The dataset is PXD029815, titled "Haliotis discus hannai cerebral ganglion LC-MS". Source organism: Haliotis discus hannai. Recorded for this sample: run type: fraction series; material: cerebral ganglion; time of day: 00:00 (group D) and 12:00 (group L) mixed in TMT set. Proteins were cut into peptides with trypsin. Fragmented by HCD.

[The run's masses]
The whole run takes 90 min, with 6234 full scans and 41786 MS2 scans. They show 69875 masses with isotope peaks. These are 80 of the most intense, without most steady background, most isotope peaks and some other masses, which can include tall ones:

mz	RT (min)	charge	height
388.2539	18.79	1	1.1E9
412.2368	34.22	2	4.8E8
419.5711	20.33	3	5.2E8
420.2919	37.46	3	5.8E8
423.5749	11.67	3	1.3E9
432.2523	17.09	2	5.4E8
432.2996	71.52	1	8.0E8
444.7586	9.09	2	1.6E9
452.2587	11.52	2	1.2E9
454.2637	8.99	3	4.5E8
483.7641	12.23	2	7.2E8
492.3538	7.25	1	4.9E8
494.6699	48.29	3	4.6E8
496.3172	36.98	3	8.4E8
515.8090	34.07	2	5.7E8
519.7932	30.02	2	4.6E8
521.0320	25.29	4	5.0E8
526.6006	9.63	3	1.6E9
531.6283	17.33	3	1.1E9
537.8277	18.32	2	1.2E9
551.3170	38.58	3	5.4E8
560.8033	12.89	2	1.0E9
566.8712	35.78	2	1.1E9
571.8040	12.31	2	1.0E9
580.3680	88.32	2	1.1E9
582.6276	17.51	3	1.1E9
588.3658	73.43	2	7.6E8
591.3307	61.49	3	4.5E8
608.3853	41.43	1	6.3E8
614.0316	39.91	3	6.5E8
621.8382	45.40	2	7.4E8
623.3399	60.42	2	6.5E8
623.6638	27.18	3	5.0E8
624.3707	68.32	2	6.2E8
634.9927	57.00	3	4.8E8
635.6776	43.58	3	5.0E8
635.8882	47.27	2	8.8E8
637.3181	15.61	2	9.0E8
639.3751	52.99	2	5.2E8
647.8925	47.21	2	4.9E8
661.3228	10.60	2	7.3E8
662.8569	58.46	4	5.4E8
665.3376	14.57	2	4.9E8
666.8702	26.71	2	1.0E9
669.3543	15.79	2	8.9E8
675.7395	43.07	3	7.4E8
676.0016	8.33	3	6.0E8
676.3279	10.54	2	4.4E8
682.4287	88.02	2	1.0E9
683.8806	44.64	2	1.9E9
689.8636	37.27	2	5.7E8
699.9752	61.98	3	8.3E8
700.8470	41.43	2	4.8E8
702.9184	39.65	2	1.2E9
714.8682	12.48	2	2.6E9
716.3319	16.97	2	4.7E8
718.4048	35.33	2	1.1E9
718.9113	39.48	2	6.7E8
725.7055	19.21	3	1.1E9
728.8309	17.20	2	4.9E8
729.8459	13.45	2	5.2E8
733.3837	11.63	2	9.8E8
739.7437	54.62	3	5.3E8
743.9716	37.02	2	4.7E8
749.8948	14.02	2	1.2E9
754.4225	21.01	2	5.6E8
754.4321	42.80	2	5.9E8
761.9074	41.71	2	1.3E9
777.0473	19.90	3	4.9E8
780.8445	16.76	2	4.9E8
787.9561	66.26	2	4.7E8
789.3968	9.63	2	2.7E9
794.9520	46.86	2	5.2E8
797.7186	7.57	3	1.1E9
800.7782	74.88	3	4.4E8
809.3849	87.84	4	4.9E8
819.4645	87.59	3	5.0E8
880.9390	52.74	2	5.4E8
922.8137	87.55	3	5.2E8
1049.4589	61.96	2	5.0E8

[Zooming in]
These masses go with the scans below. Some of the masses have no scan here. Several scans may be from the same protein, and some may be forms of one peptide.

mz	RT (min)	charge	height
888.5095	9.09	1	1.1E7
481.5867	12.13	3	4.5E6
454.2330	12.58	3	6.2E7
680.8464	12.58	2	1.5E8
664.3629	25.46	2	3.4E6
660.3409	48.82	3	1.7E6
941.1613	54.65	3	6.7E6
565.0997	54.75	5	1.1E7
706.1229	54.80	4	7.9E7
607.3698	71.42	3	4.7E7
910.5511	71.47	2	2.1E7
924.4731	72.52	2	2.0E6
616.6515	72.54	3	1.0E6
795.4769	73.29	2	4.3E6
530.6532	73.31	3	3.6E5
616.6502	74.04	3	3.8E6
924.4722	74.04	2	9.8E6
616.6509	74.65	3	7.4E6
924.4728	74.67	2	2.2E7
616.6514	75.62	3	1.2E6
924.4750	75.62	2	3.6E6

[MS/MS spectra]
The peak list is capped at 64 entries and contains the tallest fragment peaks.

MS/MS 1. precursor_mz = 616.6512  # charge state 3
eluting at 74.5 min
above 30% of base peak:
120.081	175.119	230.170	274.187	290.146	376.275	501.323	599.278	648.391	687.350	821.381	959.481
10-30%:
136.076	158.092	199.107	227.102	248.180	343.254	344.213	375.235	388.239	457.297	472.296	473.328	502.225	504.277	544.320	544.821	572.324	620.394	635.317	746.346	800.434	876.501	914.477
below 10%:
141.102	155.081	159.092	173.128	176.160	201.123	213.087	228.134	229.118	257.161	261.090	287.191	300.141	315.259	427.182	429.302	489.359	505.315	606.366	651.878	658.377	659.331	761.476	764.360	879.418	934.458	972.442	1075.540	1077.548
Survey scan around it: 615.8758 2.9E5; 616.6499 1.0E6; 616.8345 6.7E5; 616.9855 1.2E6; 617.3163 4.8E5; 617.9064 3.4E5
Proposed sequence: [+229.1629]-NLN[+0.9840]DLNLGEMESLR (99%)
Identified fragments:
175.119 → y1+
375.235 → y3+
504.277 → y4+
635.317 → y5+
764.360 → y6+
821.381 → y7+
934.458 → y8+
344.213 → b1+
457.297 → b2+
572.324 → b3+
687.350 → b4+
800.434 → b5+
914.477 → b6+
158.092 → y1-NH3+
746.346 → y6-H2O+
429.302 → a2+
230.170 → tag ion

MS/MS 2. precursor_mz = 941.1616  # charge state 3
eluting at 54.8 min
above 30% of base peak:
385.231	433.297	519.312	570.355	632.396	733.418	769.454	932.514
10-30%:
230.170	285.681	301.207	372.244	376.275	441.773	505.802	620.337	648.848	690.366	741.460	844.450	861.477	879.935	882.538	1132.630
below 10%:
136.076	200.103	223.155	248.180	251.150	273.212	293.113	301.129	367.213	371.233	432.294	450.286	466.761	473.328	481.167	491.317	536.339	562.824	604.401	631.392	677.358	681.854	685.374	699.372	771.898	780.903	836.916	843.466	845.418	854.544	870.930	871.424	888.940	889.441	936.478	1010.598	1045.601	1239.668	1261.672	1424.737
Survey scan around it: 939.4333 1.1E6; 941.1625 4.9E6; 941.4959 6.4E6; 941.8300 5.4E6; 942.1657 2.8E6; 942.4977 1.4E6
Proposed sequence: [+229.1629]-AAFLHIQNDGTYESIAQYHGK[+229.1629] (99%)
Identified fragments:
376.275 → y1+
433.297 → y2+
570.355 → y3+
285.681 → y3++
733.418 → y4+
367.213 → y4++
861.477 → y5+
932.514 → y6+
466.761 → y6++
1045.601 → y7+
1132.630 → y8+
1261.672 → y9+
1424.737 → y10+
301.207 → b1+
372.244 → b2+
519.312 → b3+
632.396 → b4+
769.454 → b5+
385.231 → b5++
882.538 → b6+
441.773 → b6++
1010.598 → b7+
505.802 → b7++
562.824 → b8++
1239.668 → b9+
620.337 → b9++
648.848 → b10++
699.372 → b11++
780.903 → b12++
845.418 → b13++
888.940 → b14++
844.450 → y5-NH3+
690.366 → b11-H2O++
771.898 → b12-H2O++
836.916 → b13-NH3++
879.935 → b14-H2O++
936.478 → b15-H2O++
273.212 → a1+
491.317 → a3+
604.401 → a4+
741.460 → a5+
854.544 → a6+
200.103 → internal AQ
223.155 → internal LH-CO
251.150 → internal LH
293.113 → internal YE
301.129 → internal YH
136.076 → imm. Y
230.170 → tag ion
889.441 → b14++ isotope

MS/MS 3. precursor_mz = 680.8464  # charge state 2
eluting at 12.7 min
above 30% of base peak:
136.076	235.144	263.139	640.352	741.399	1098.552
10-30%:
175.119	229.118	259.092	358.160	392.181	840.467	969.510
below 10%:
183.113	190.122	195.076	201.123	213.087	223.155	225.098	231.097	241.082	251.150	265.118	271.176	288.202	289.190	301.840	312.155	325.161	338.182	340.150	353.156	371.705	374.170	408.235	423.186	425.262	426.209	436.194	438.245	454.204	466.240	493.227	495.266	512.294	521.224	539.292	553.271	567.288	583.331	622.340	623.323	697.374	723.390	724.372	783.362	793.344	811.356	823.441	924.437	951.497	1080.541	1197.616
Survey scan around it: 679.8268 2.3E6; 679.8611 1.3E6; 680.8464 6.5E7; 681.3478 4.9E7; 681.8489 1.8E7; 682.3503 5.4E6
Proposed sequence: YVEEVTGASHIR (99%)
Identified fragments:
175.119 → y1+
288.202 → y2+
425.262 → y3+
512.294 → y4+
583.331 → y5+
640.352 → y6+
741.399 → y7+
840.467 → y8+
969.510 → y9+
1098.552 → y10+
1197.616 → y11+
263.139 → b2+
392.181 → b3+
521.224 → b4+
271.176 → y2-NH3+
408.235 → y3-NH3+
495.266 → y4-NH3+
622.340 → y6-H2O+
623.323 → y6-NH3+
723.390 → y7-H2O+
724.372 → y7-NH3+
823.441 → y8-NH3+
951.497 → y9-H2O+
1080.541 → y10-H2O+
374.170 → b3-H2O+
235.144 → a2+
493.227 → a4+
183.113 → internal VT-H2O
201.123 → internal VT
223.155 → internal HI-CO
225.098 → internal SH
229.118 → internal VE
231.097 → internal EE-CO
241.082 → internal EE-H2O
251.150 → internal HI
259.092 → internal EE
338.182 → internal SHI
340.150 → internal VEE-H2O
353.156 → internal GASH
358.160 → internal VEE
136.076 → imm. Y

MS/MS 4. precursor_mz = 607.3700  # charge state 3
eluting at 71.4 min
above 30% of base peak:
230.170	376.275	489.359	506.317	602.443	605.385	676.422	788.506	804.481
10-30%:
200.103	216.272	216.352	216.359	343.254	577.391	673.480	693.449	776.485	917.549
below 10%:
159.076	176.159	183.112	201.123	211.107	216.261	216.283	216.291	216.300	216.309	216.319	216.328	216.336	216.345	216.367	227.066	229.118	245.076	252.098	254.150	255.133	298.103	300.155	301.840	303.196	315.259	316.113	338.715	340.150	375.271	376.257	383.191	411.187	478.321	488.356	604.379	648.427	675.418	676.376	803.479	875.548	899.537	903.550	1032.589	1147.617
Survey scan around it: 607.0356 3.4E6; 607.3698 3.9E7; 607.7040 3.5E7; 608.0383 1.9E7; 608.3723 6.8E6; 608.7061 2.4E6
Proposed sequence: [+229.1629]-LYVAQVEN[+0.9840]ALLK[+229.1629] (99%)
Identified fragments:
376.275 → y1+
489.359 → y2+
602.443 → y3+
673.480 → y4+
788.506 → y5+
917.549 → y6+
343.254 → b1+
506.317 → b2+
605.385 → b3+
676.422 → b4+
804.481 → b5+
903.550 → b6+
1032.589 → b7+
1147.617 → b8+
899.537 → y6-H2O+
315.259 → a1+
478.321 → a2+
577.391 → a3+
648.427 → a4+
776.485 → a5+
875.548 → a6+
200.103 → internal AQ
201.123 → internal VE-CO
211.107 → internal VE-H2O
227.066 → internal EN[+0.9840]-H2O
229.118 → internal VE
245.076 → internal EN[+0.9840]
298.103 → internal EN[+0.9840]A-H2O
300.155 → internal N[+0.9840]AL
316.113 → internal EN[+0.9840]A
230.170 → tag ion

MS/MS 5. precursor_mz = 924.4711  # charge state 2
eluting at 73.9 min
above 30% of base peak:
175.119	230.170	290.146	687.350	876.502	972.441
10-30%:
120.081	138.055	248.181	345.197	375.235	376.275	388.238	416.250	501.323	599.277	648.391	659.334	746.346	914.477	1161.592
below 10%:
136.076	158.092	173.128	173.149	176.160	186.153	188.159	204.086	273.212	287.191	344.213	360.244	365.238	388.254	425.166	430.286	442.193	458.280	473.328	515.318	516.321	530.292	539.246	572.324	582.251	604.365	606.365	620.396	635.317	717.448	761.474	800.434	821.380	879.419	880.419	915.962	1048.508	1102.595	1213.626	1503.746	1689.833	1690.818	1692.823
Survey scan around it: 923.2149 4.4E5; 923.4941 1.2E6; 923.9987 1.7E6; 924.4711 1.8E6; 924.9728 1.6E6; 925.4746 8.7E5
Same neutral mass as scan 1, in a different charge state. A modification may sit on another residue here, which would move the fragments between the two sites. Recurring here: that scan's b3+, b4+, b5+, b6+, y1+, y3+, y5+ and y7+.
Proposed sequence: [+229.1629]-N[+0.9840]LNDLNLGEMESLR (99%)
Identified fragments:
175.119 → y1+
375.235 → y3+
635.317 → y5+
821.380 → y7+
1048.508 → y9+
1161.592 → y10+
1503.746 → y13+
345.197 → b1+
458.280 → b2+
572.324 → b3+
687.350 → b4+
800.434 → b5+
914.477 → b6+
1213.626 → b9+
158.092 → y1-NH3+
746.346 → y6-H2O+
430.286 → a2+
915.962 → p-NH3++
230.170 → tag ion

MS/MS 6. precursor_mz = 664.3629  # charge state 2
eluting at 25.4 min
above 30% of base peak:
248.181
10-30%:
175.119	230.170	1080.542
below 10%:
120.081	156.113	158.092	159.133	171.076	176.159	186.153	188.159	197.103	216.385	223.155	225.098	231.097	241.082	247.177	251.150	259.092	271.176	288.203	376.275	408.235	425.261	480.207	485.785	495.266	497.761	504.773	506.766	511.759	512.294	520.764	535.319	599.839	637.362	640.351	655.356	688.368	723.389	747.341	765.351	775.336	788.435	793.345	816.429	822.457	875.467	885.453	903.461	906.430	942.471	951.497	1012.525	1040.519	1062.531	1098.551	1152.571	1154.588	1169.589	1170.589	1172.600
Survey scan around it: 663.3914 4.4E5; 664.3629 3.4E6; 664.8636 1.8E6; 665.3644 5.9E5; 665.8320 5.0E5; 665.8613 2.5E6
Against scan 3, the neutral mass is about 32.97 Da lighter. Recurring here: scan 3's y1+, y2+, y3+, y4+ and y6+.
Proposed sequence: [+229.1629]-EEVTGASHIR (99%)
Identified fragments:
175.119 → y1+
288.203 → y2+
425.261 → y3+
512.294 → y4+
640.351 → y6+
688.368 → b4+
816.429 → b6+
903.461 → b7+
1040.519 → b8+
520.764 → b8++
158.092 → y1-NH3+
271.176 → y2-NH3+
408.235 → y3-NH3+
495.266 → y4-NH3+
723.389 → y7-H2O+
822.457 → y8-H2O+
951.497 → y9-H2O+
885.453 → b7-H2O+
511.759 → b8-H2O++
788.435 → a6+
875.467 → a7+
1012.525 → a8+
655.356 → p-H2O++
230.170 → tag ion

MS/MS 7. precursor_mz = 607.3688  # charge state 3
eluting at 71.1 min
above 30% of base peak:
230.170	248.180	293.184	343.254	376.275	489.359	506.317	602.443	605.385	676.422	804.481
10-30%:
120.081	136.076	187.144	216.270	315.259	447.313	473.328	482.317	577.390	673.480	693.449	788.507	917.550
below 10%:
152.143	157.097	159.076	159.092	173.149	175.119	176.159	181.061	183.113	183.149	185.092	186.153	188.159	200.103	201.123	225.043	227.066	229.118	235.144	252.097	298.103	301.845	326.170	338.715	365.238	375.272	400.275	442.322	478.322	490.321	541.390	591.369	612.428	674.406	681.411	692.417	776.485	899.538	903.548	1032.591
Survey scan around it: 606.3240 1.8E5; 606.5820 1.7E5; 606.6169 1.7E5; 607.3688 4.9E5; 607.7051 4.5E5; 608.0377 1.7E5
The same precursor as scan 4 and at about the same time. Recurring here: scan 4's b6+, b7+, y1+, y2+, y3+, y4+, y5+ and y6+.
Proposed sequence: [+229.1629]-LYVAQVEN[+0.9840]ALLK[+229.1629] (90%)
Identified fragments:
376.275 → y1+
489.359 → y2+
602.443 → y3+
673.480 → y4+
788.507 → y5+
917.550 → y6+
343.254 → b1+
506.317 → b2+
605.385 → b3+
676.422 → b4+
804.481 → b5+
903.548 → b6+
1032.591 → b7+
899.538 → y6-H2O+
315.259 → a1+
478.322 → a2+
577.390 → a3+
776.485 → a5+
200.103 → internal AQ
201.123 → internal VE-CO
229.118 → internal VE
136.076 → imm. Y
230.170 → tag ion

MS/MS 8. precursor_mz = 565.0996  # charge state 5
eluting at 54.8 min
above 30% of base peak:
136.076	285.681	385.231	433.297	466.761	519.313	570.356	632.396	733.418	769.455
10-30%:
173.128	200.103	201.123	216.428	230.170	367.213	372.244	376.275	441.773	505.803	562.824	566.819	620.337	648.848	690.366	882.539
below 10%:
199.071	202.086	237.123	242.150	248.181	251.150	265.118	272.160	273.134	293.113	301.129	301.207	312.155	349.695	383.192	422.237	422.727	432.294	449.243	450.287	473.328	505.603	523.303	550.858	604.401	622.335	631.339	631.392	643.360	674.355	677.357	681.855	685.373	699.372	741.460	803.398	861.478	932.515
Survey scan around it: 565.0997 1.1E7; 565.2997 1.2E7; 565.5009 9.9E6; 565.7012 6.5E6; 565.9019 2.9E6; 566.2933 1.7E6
Same neutral mass as scan 2, at another charge and at about the same time. Shared peaks include scan 2's y2+, y3+, y3++, y4+, y4++, y5+, y6+ and y6++.
Proposed sequence: [+229.1629]-AAFLHIQNDGTYESIAQYHGK[+229.1629] (99%)
Identified fragments:
376.275 → y1+
433.297 → y2+
570.356 → y3+
285.681 → y3++
733.418 → y4+
367.213 → y4++
861.478 → y5+
932.515 → y6+
466.761 → y6++
523.303 → y7++
566.819 → y8++
631.339 → y9++
301.207 → b1+
372.244 → b2+
519.313 → b3+
632.396 → b4+
769.455 → b5+
385.231 → b5++
882.539 → b6+
441.773 → b6++
505.803 → b7++
562.824 → b8++
620.337 → b9++
648.848 → b10++
699.372 → b11++
422.727 → y5-NH3++
622.335 → y9-H2O++
690.366 → b11-H2O++
604.401 → a4+
741.460 → a5+
173.128 → internal SI-CO
200.103 → internal AQ
201.123 → internal SI
237.123 → internal TY-CO
242.150 → internal IQ
251.150 → internal LH
265.118 → internal TY
272.160 → internal SIA
273.134 → internal YH-CO
293.113 → internal YE
301.129 → internal YH
136.076 → imm. Y
230.170 → tag ion

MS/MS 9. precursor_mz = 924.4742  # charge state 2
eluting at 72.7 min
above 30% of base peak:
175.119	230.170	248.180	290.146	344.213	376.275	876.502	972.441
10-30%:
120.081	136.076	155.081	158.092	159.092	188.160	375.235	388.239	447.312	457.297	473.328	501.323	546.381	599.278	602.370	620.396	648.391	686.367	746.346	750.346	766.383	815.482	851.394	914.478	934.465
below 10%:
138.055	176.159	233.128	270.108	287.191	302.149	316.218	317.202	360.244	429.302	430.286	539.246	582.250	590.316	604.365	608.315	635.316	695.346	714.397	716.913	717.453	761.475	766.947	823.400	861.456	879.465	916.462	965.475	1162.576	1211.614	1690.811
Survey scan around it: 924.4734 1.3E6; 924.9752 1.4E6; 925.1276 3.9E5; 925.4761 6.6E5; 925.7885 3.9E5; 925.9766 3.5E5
Same neutral mass as scan 1, at another charge, but 2 min earlier. A modification may sit on another residue here, which would move the fragments between the two sites. Recurring here: that scan's b1+, b2+, b6+, y1+, y3+, y5+ and y8+.
Proposed sequence: [+229.1629]-NLNDLN[+0.9840]LGEMESLR (98%)
Identified fragments:
175.119 → y1+
375.235 → y3+
635.316 → y5+
934.465 → y8+
1162.576 → y10+
344.213 → b1+
457.297 → b2+
686.367 → b4+
914.478 → b6+
158.092 → y1-NH3+
746.346 → y6-H2O+
916.462 → y8-H2O+
316.218 → a1+
429.302 → a2+
230.170 → tag ion

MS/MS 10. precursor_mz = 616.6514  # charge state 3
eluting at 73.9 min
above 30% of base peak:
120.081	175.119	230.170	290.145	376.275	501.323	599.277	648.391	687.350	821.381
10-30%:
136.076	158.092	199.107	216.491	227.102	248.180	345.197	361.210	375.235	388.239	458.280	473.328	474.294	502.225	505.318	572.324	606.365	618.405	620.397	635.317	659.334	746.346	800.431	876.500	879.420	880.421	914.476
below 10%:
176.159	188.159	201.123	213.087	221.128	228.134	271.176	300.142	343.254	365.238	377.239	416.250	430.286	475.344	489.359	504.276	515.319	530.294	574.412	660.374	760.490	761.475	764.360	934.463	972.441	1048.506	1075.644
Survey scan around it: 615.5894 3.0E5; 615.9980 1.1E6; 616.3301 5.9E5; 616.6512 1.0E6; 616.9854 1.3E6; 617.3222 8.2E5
The same precursor as scan 1. A modification may sit on another residue here, which would move the fragments between the two sites. Recurring here: that scan's b6+, y1+, y3+, y4+, y5+, y6+, y7+ and y8+.
Proposed sequence: [+229.1629]-N[+0.9840]LNDLNLGEMESLR (99%)
Identified fragments:
175.119 → y1+
375.235 → y3+
504.276 → y4+
635.317 → y5+
764.360 → y6+
821.381 → y7+
934.463 → y8+
1048.506 → y9+
345.197 → b1+
458.280 → b2+
572.324 → b3+
687.350 → b4+
800.431 → b5+
914.476 → b6+
158.092 → y1-NH3+
271.176 → y2-NH3+
746.346 → y6-H2O+
430.286 → a2+
230.170 → tag ion

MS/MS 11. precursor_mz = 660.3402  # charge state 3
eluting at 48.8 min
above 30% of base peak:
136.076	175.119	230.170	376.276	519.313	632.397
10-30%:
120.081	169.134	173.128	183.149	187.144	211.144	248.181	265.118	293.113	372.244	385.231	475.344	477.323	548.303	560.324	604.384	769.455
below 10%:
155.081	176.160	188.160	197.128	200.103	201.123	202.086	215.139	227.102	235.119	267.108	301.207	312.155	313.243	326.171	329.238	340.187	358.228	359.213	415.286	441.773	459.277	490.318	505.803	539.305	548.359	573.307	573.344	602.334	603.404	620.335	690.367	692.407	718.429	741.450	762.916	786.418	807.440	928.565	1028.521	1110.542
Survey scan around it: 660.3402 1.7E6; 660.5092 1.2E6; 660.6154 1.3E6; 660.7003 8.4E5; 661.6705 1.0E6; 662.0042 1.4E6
Compared with scan 8, this peptide measures about 842.46 Da lighter. Shared peaks include that scan's b2+, b3+, b4+, b5+, b5++, b6++, b7++ and b9++.
Proposed sequence: [+229.1629]-AAFLHIQNDGTYESIA (99%)
Identified fragments:
301.207 → b1+
372.244 → b2+
519.313 → b3+
632.397 → b4+
769.455 → b5+
385.231 → b5++
441.773 → b6++
505.803 → b7++
620.335 → b9++
690.367 → b11-H2O++
120.081 → imm. F
136.076 → imm. Y
230.170 → tag ion

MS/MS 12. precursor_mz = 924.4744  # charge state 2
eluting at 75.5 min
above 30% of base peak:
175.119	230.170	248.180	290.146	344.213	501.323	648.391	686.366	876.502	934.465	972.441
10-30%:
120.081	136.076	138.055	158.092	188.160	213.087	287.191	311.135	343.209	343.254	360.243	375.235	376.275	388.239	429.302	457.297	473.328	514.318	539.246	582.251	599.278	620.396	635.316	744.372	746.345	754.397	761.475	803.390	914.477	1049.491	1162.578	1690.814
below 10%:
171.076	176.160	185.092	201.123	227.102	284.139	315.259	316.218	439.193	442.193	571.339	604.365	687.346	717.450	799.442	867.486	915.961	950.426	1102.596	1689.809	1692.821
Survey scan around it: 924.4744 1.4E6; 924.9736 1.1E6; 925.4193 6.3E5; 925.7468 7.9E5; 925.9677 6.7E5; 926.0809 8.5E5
The same precursor as scan 9, but 3 min later. Recurring here: scan 9's b2+, b4+, b6+, y1+, y3+, y5+, y8+ and y10+.
Proposed sequence: [+229.1629]-NLNDLN[+0.9840]LGEMESLR (99%)
Identified fragments:
175.119 → y1+
375.235 → y3+
635.316 → y5+
934.465 → y8+
1049.491 → y9+
1162.578 → y10+
344.213 → b1+
457.297 → b2+
571.339 → b3+
686.366 → b4+
914.477 → b6+
158.092 → y1-NH3+
746.345 → y6-H2O+
316.218 → a1+
429.302 → a2+
915.961 → p-NH3++
230.170 → tag ion

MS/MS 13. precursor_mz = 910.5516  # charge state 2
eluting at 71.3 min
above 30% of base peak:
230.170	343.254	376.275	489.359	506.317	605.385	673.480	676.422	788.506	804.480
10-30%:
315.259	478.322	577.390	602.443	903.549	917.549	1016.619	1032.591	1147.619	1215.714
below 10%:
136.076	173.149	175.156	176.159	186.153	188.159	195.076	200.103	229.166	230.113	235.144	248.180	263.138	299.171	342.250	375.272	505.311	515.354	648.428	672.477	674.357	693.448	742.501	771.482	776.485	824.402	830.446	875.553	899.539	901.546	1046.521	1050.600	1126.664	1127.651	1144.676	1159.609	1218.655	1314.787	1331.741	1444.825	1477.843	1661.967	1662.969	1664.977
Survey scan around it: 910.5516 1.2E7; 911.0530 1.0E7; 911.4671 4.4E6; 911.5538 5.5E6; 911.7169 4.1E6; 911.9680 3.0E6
The same neutral mass as scan 4, at another charge and at about the same time. Shared peaks include that scan's b7+, b8+, y1+, y2+, y3+, y4+, y5+ and y6+.
Proposed sequence: [+229.1629]-LYVAQVEN[+0.9840]ALLK[+229.1629] (99%)
Identified fragments:
376.275 → y1+
489.359 → y2+
602.443 → y3+
673.480 → y4+
788.506 → y5+
917.549 → y6+
1016.619 → y7+
1144.676 → y8+
1215.714 → y9+
1314.787 → y10+
1477.843 → y11+
343.254 → b1+
506.317 → b2+
605.385 → b3+
676.422 → b4+
804.480 → b5+
903.549 → b6+
1032.591 → b7+
1147.619 → b8+
1218.655 → b9+
1331.741 → b10+
1444.825 → b11+
771.482 → y5-NH3+
899.539 → y6-H2O+
1126.664 → y8-H2O+
1127.651 → y8-NH3+
315.259 → a1+
478.322 → a2+
577.390 → a3+
648.428 → a4+
776.485 → a5+
875.553 → a6+
901.546 → p-H2O++
200.103 → internal AQ
235.144 → internal YV-CO
263.138 → internal YV
299.171 → internal VAQ
136.076 → imm. Y
230.170 → tag ion

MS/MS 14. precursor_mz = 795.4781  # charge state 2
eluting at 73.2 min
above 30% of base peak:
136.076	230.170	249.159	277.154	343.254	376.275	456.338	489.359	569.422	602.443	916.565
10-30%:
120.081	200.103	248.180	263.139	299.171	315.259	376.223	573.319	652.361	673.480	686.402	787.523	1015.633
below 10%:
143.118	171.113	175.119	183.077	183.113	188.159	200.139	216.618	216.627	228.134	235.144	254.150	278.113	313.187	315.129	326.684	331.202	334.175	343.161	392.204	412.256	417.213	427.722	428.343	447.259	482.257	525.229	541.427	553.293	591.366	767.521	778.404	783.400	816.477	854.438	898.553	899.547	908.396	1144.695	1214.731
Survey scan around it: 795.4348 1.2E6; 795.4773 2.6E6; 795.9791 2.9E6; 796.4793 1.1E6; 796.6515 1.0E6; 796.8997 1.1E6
Relative to scan 7, the neutral mass is about 230.14 Da lighter. Recurring here: scan 7's y1+, y2+, y3+ and y4+.
Proposed sequence: LYVAQVENALLK[+229.1629] (99%)
Identified fragments:
376.275 → y1+
489.359 → y2+
602.443 → y3+
673.480 → y4+
787.523 → y5+
916.565 → y6+
1015.633 → y7+
1214.731 → y9+
277.154 → b2+
376.223 → b3+
447.259 → b4+
898.553 → y6-H2O+
899.547 → y6-NH3+
249.159 → a2+
143.118 → internal VA-CO
171.113 → internal VA
200.103 → internal AQ
200.139 → internal QV-CO
228.134 → internal QV
235.144 → internal YV-CO
263.139 → internal YV
299.171 → internal VAQ
315.129 → internal ENA
334.175 → internal YVA
343.161 → internal VEN
412.256 → internal NALL
136.076 → imm. Y
230.170 → tag ion

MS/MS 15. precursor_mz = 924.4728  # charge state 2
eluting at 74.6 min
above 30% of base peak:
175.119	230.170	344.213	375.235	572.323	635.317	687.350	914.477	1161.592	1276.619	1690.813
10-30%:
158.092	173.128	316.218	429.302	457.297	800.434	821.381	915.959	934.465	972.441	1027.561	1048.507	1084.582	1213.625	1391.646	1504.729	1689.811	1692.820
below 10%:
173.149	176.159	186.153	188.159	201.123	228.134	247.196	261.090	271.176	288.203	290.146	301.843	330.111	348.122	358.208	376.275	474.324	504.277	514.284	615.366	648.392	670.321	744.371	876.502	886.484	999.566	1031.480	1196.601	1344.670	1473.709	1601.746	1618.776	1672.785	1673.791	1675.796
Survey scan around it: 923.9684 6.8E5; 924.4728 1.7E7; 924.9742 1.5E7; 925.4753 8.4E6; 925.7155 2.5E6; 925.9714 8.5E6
Same neutral mass as scan 1, at another charge and at about the same time. Recurring here: that scan's b5+, b6+, y1+, y3+, y4+, y5+, y7+ and y8+.
Proposed sequence: [+229.1629]-NLN[+0.9840]DLNLGEMESLR (99%)
Identified fragments:
175.119 → y1+
288.203 → y2+
375.235 → y3+
504.277 → y4+
635.317 → y5+
821.381 → y7+
934.465 → y8+
1048.507 → y9+
1161.592 → y10+
1276.619 → y11+
1391.646 → y12+
1504.729 → y13+
344.213 → b1+
457.297 → b2+
572.323 → b3+
687.350 → b4+
800.434 → b5+
914.477 → b6+
1027.561 → b7+
1084.582 → b8+
1213.625 → b9+
1344.670 → b10+
1473.709 → b11+
158.092 → y1-NH3+
271.176 → y2-NH3+
358.208 → y3-NH3+
1031.480 → y9-NH3+
670.321 → b4-NH3+
1196.601 → b9-NH3+
316.218 → a1+
429.302 → a2+
886.484 → a6+
999.566 → a7+
915.959 → p-NH3++
173.128 → internal SL-CO
201.123 → internal SL
228.134 → internal LN
261.090 → internal EM
330.111 → internal MES-H2O
348.122 → internal MES
230.170 → tag ion

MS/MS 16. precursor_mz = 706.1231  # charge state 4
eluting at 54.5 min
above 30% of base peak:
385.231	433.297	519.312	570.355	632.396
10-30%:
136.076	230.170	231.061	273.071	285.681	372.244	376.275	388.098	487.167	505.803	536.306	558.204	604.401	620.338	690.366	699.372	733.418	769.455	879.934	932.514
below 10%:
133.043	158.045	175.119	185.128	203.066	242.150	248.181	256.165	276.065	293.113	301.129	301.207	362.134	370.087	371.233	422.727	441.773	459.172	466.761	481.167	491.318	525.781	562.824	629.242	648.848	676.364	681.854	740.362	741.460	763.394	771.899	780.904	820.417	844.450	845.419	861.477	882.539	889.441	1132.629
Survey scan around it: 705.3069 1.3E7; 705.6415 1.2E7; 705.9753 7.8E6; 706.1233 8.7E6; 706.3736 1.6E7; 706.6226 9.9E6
Same neutral mass as scan 2, in a different charge state and at about the same time. Shared peaks include that scan's y2+, y3+, y3++, y4+, y5+, y6+, y6++ and y8+.
Proposed sequence: [+229.1629]-AAFLHIQNDGTYESIAQYHGK[+229.1629] (99%)
Identified fragments:
376.275 → y1+
433.297 → y2+
570.355 → y3+
285.681 → y3++
733.418 → y4+
861.477 → y5+
932.514 → y6+
466.761 → y6++
1132.629 → y8+
763.394 → y11++
301.207 → b1+
372.244 → b2+
519.312 → b3+
632.396 → b4+
769.455 → b5+
385.231 → b5++
882.539 → b6+
441.773 → b6++
505.803 → b7++
562.824 → b8++
620.338 → b9++
648.848 → b10++
699.372 → b11++
780.904 → b12++
845.419 → b13++
844.450 → y5-NH3+
422.727 → y5-NH3++
690.366 → b11-H2O++
771.899 → b12-H2O++
879.934 → b14-H2O++
491.318 → a3+
604.401 → a4+
741.460 → a5+
185.128 → internal IA
242.150 → internal IQ
293.113 → internal YE
301.129 → internal YH
136.076 → imm. Y
230.170 → tag ion

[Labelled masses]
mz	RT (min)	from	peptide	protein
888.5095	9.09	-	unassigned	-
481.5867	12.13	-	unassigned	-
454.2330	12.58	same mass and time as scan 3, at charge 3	YVEEVTGASHIR	Hemocyanin type 1 (A0A7R6RYX0)
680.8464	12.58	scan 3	YVEEVTGASHIR	Hemocyanin type 1 (A0A7R6RYX0)
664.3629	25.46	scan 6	[+229.1629]-EEVTGASHIR	Hemocyanin type 1 (A0A7R6RYX0)
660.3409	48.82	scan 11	[+229.1629]-AAFLHIQNDGTYESIA	Hemocyanin type 1 (A0A7R6RYX0)
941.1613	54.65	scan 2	[+229.1629]-AAFLHIQNDGTYESIAQYHGK[+229.1629]	Hemocyanin type 1 (A0A7R6RYX0)
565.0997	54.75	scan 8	[+229.1629]-AAFLHIQNDGTYESIAQYHGK[+229.1629]	Hemocyanin type 1 (A0A7R6RYX0)
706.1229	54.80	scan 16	[+229.1629]-AAFLHIQNDGTYESIAQYHGK[+229.1629]	Hemocyanin type 1 (A0A7R6RYX0)
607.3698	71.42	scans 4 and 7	[+229.1629]-LYVAQVEN[+0.9840]ALLK[+229.1629]	Hemocyanin type 1 (A0A7R6RYX0)
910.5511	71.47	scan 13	[+229.1629]-LYVAQVEN[+0.9840]ALLK[+229.1629]	Hemocyanin type 1 (A0A7R6RYX0)
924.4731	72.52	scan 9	[+229.1629]-NLNDLN[+0.9840]LGEMESLR	Hemocyanin type 1 (A0A7R6RYX0)
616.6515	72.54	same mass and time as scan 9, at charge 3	[+229.1629]-NLNDLN[+0.9840]LGEMESLR	Hemocyanin type 1 (A0A7R6RYX0)
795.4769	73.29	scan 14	LYVAQVENALLK[+229.1629]	Hemocyanin type 1 (A0A7R6RYX0)
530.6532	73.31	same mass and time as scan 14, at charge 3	LYVAQVENALLK[+229.1629]	Hemocyanin type 1 (A0A7R6RYX0)
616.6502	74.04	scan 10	[+229.1629]-N[+0.9840]LNDLNLGEMESLR	Hemocyanin type 1 (A0A7R6RYX0)
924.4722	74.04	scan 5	[+229.1629]-N[+0.9840]LNDLNLGEMESLR	Hemocyanin type 1 (A0A7R6RYX0)
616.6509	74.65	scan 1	[+229.1629]-NLN[+0.9840]DLNLGEMESLR	Hemocyanin type 1 (A0A7R6RYX0)
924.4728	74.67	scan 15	[+229.1629]-NLN[+0.9840]DLNLGEMESLR	Hemocyanin type 1 (A0A7R6RYX0)
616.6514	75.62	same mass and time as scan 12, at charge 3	[+229.1629]-NLNDLN[+0.9840]LGEMESLR	Hemocyanin type 1 (A0A7R6RYX0)
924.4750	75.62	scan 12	[+229.1629]-NLNDLN[+0.9840]LGEMESLR	Hemocyanin type 1 (A0A7R6RYX0)

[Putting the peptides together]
- Scans 1, 2, 3, 4, 5, 6, 7, 8, 9, 10, 11, 12, 13, 14, 15 and 16: 6 peptides of Hemocyanin type 1 (A0A7R6RYX0, Haliotis discus). These scans cover residues 1265-1276, 1278-1312 and 1339-1350 of its 3420 residues.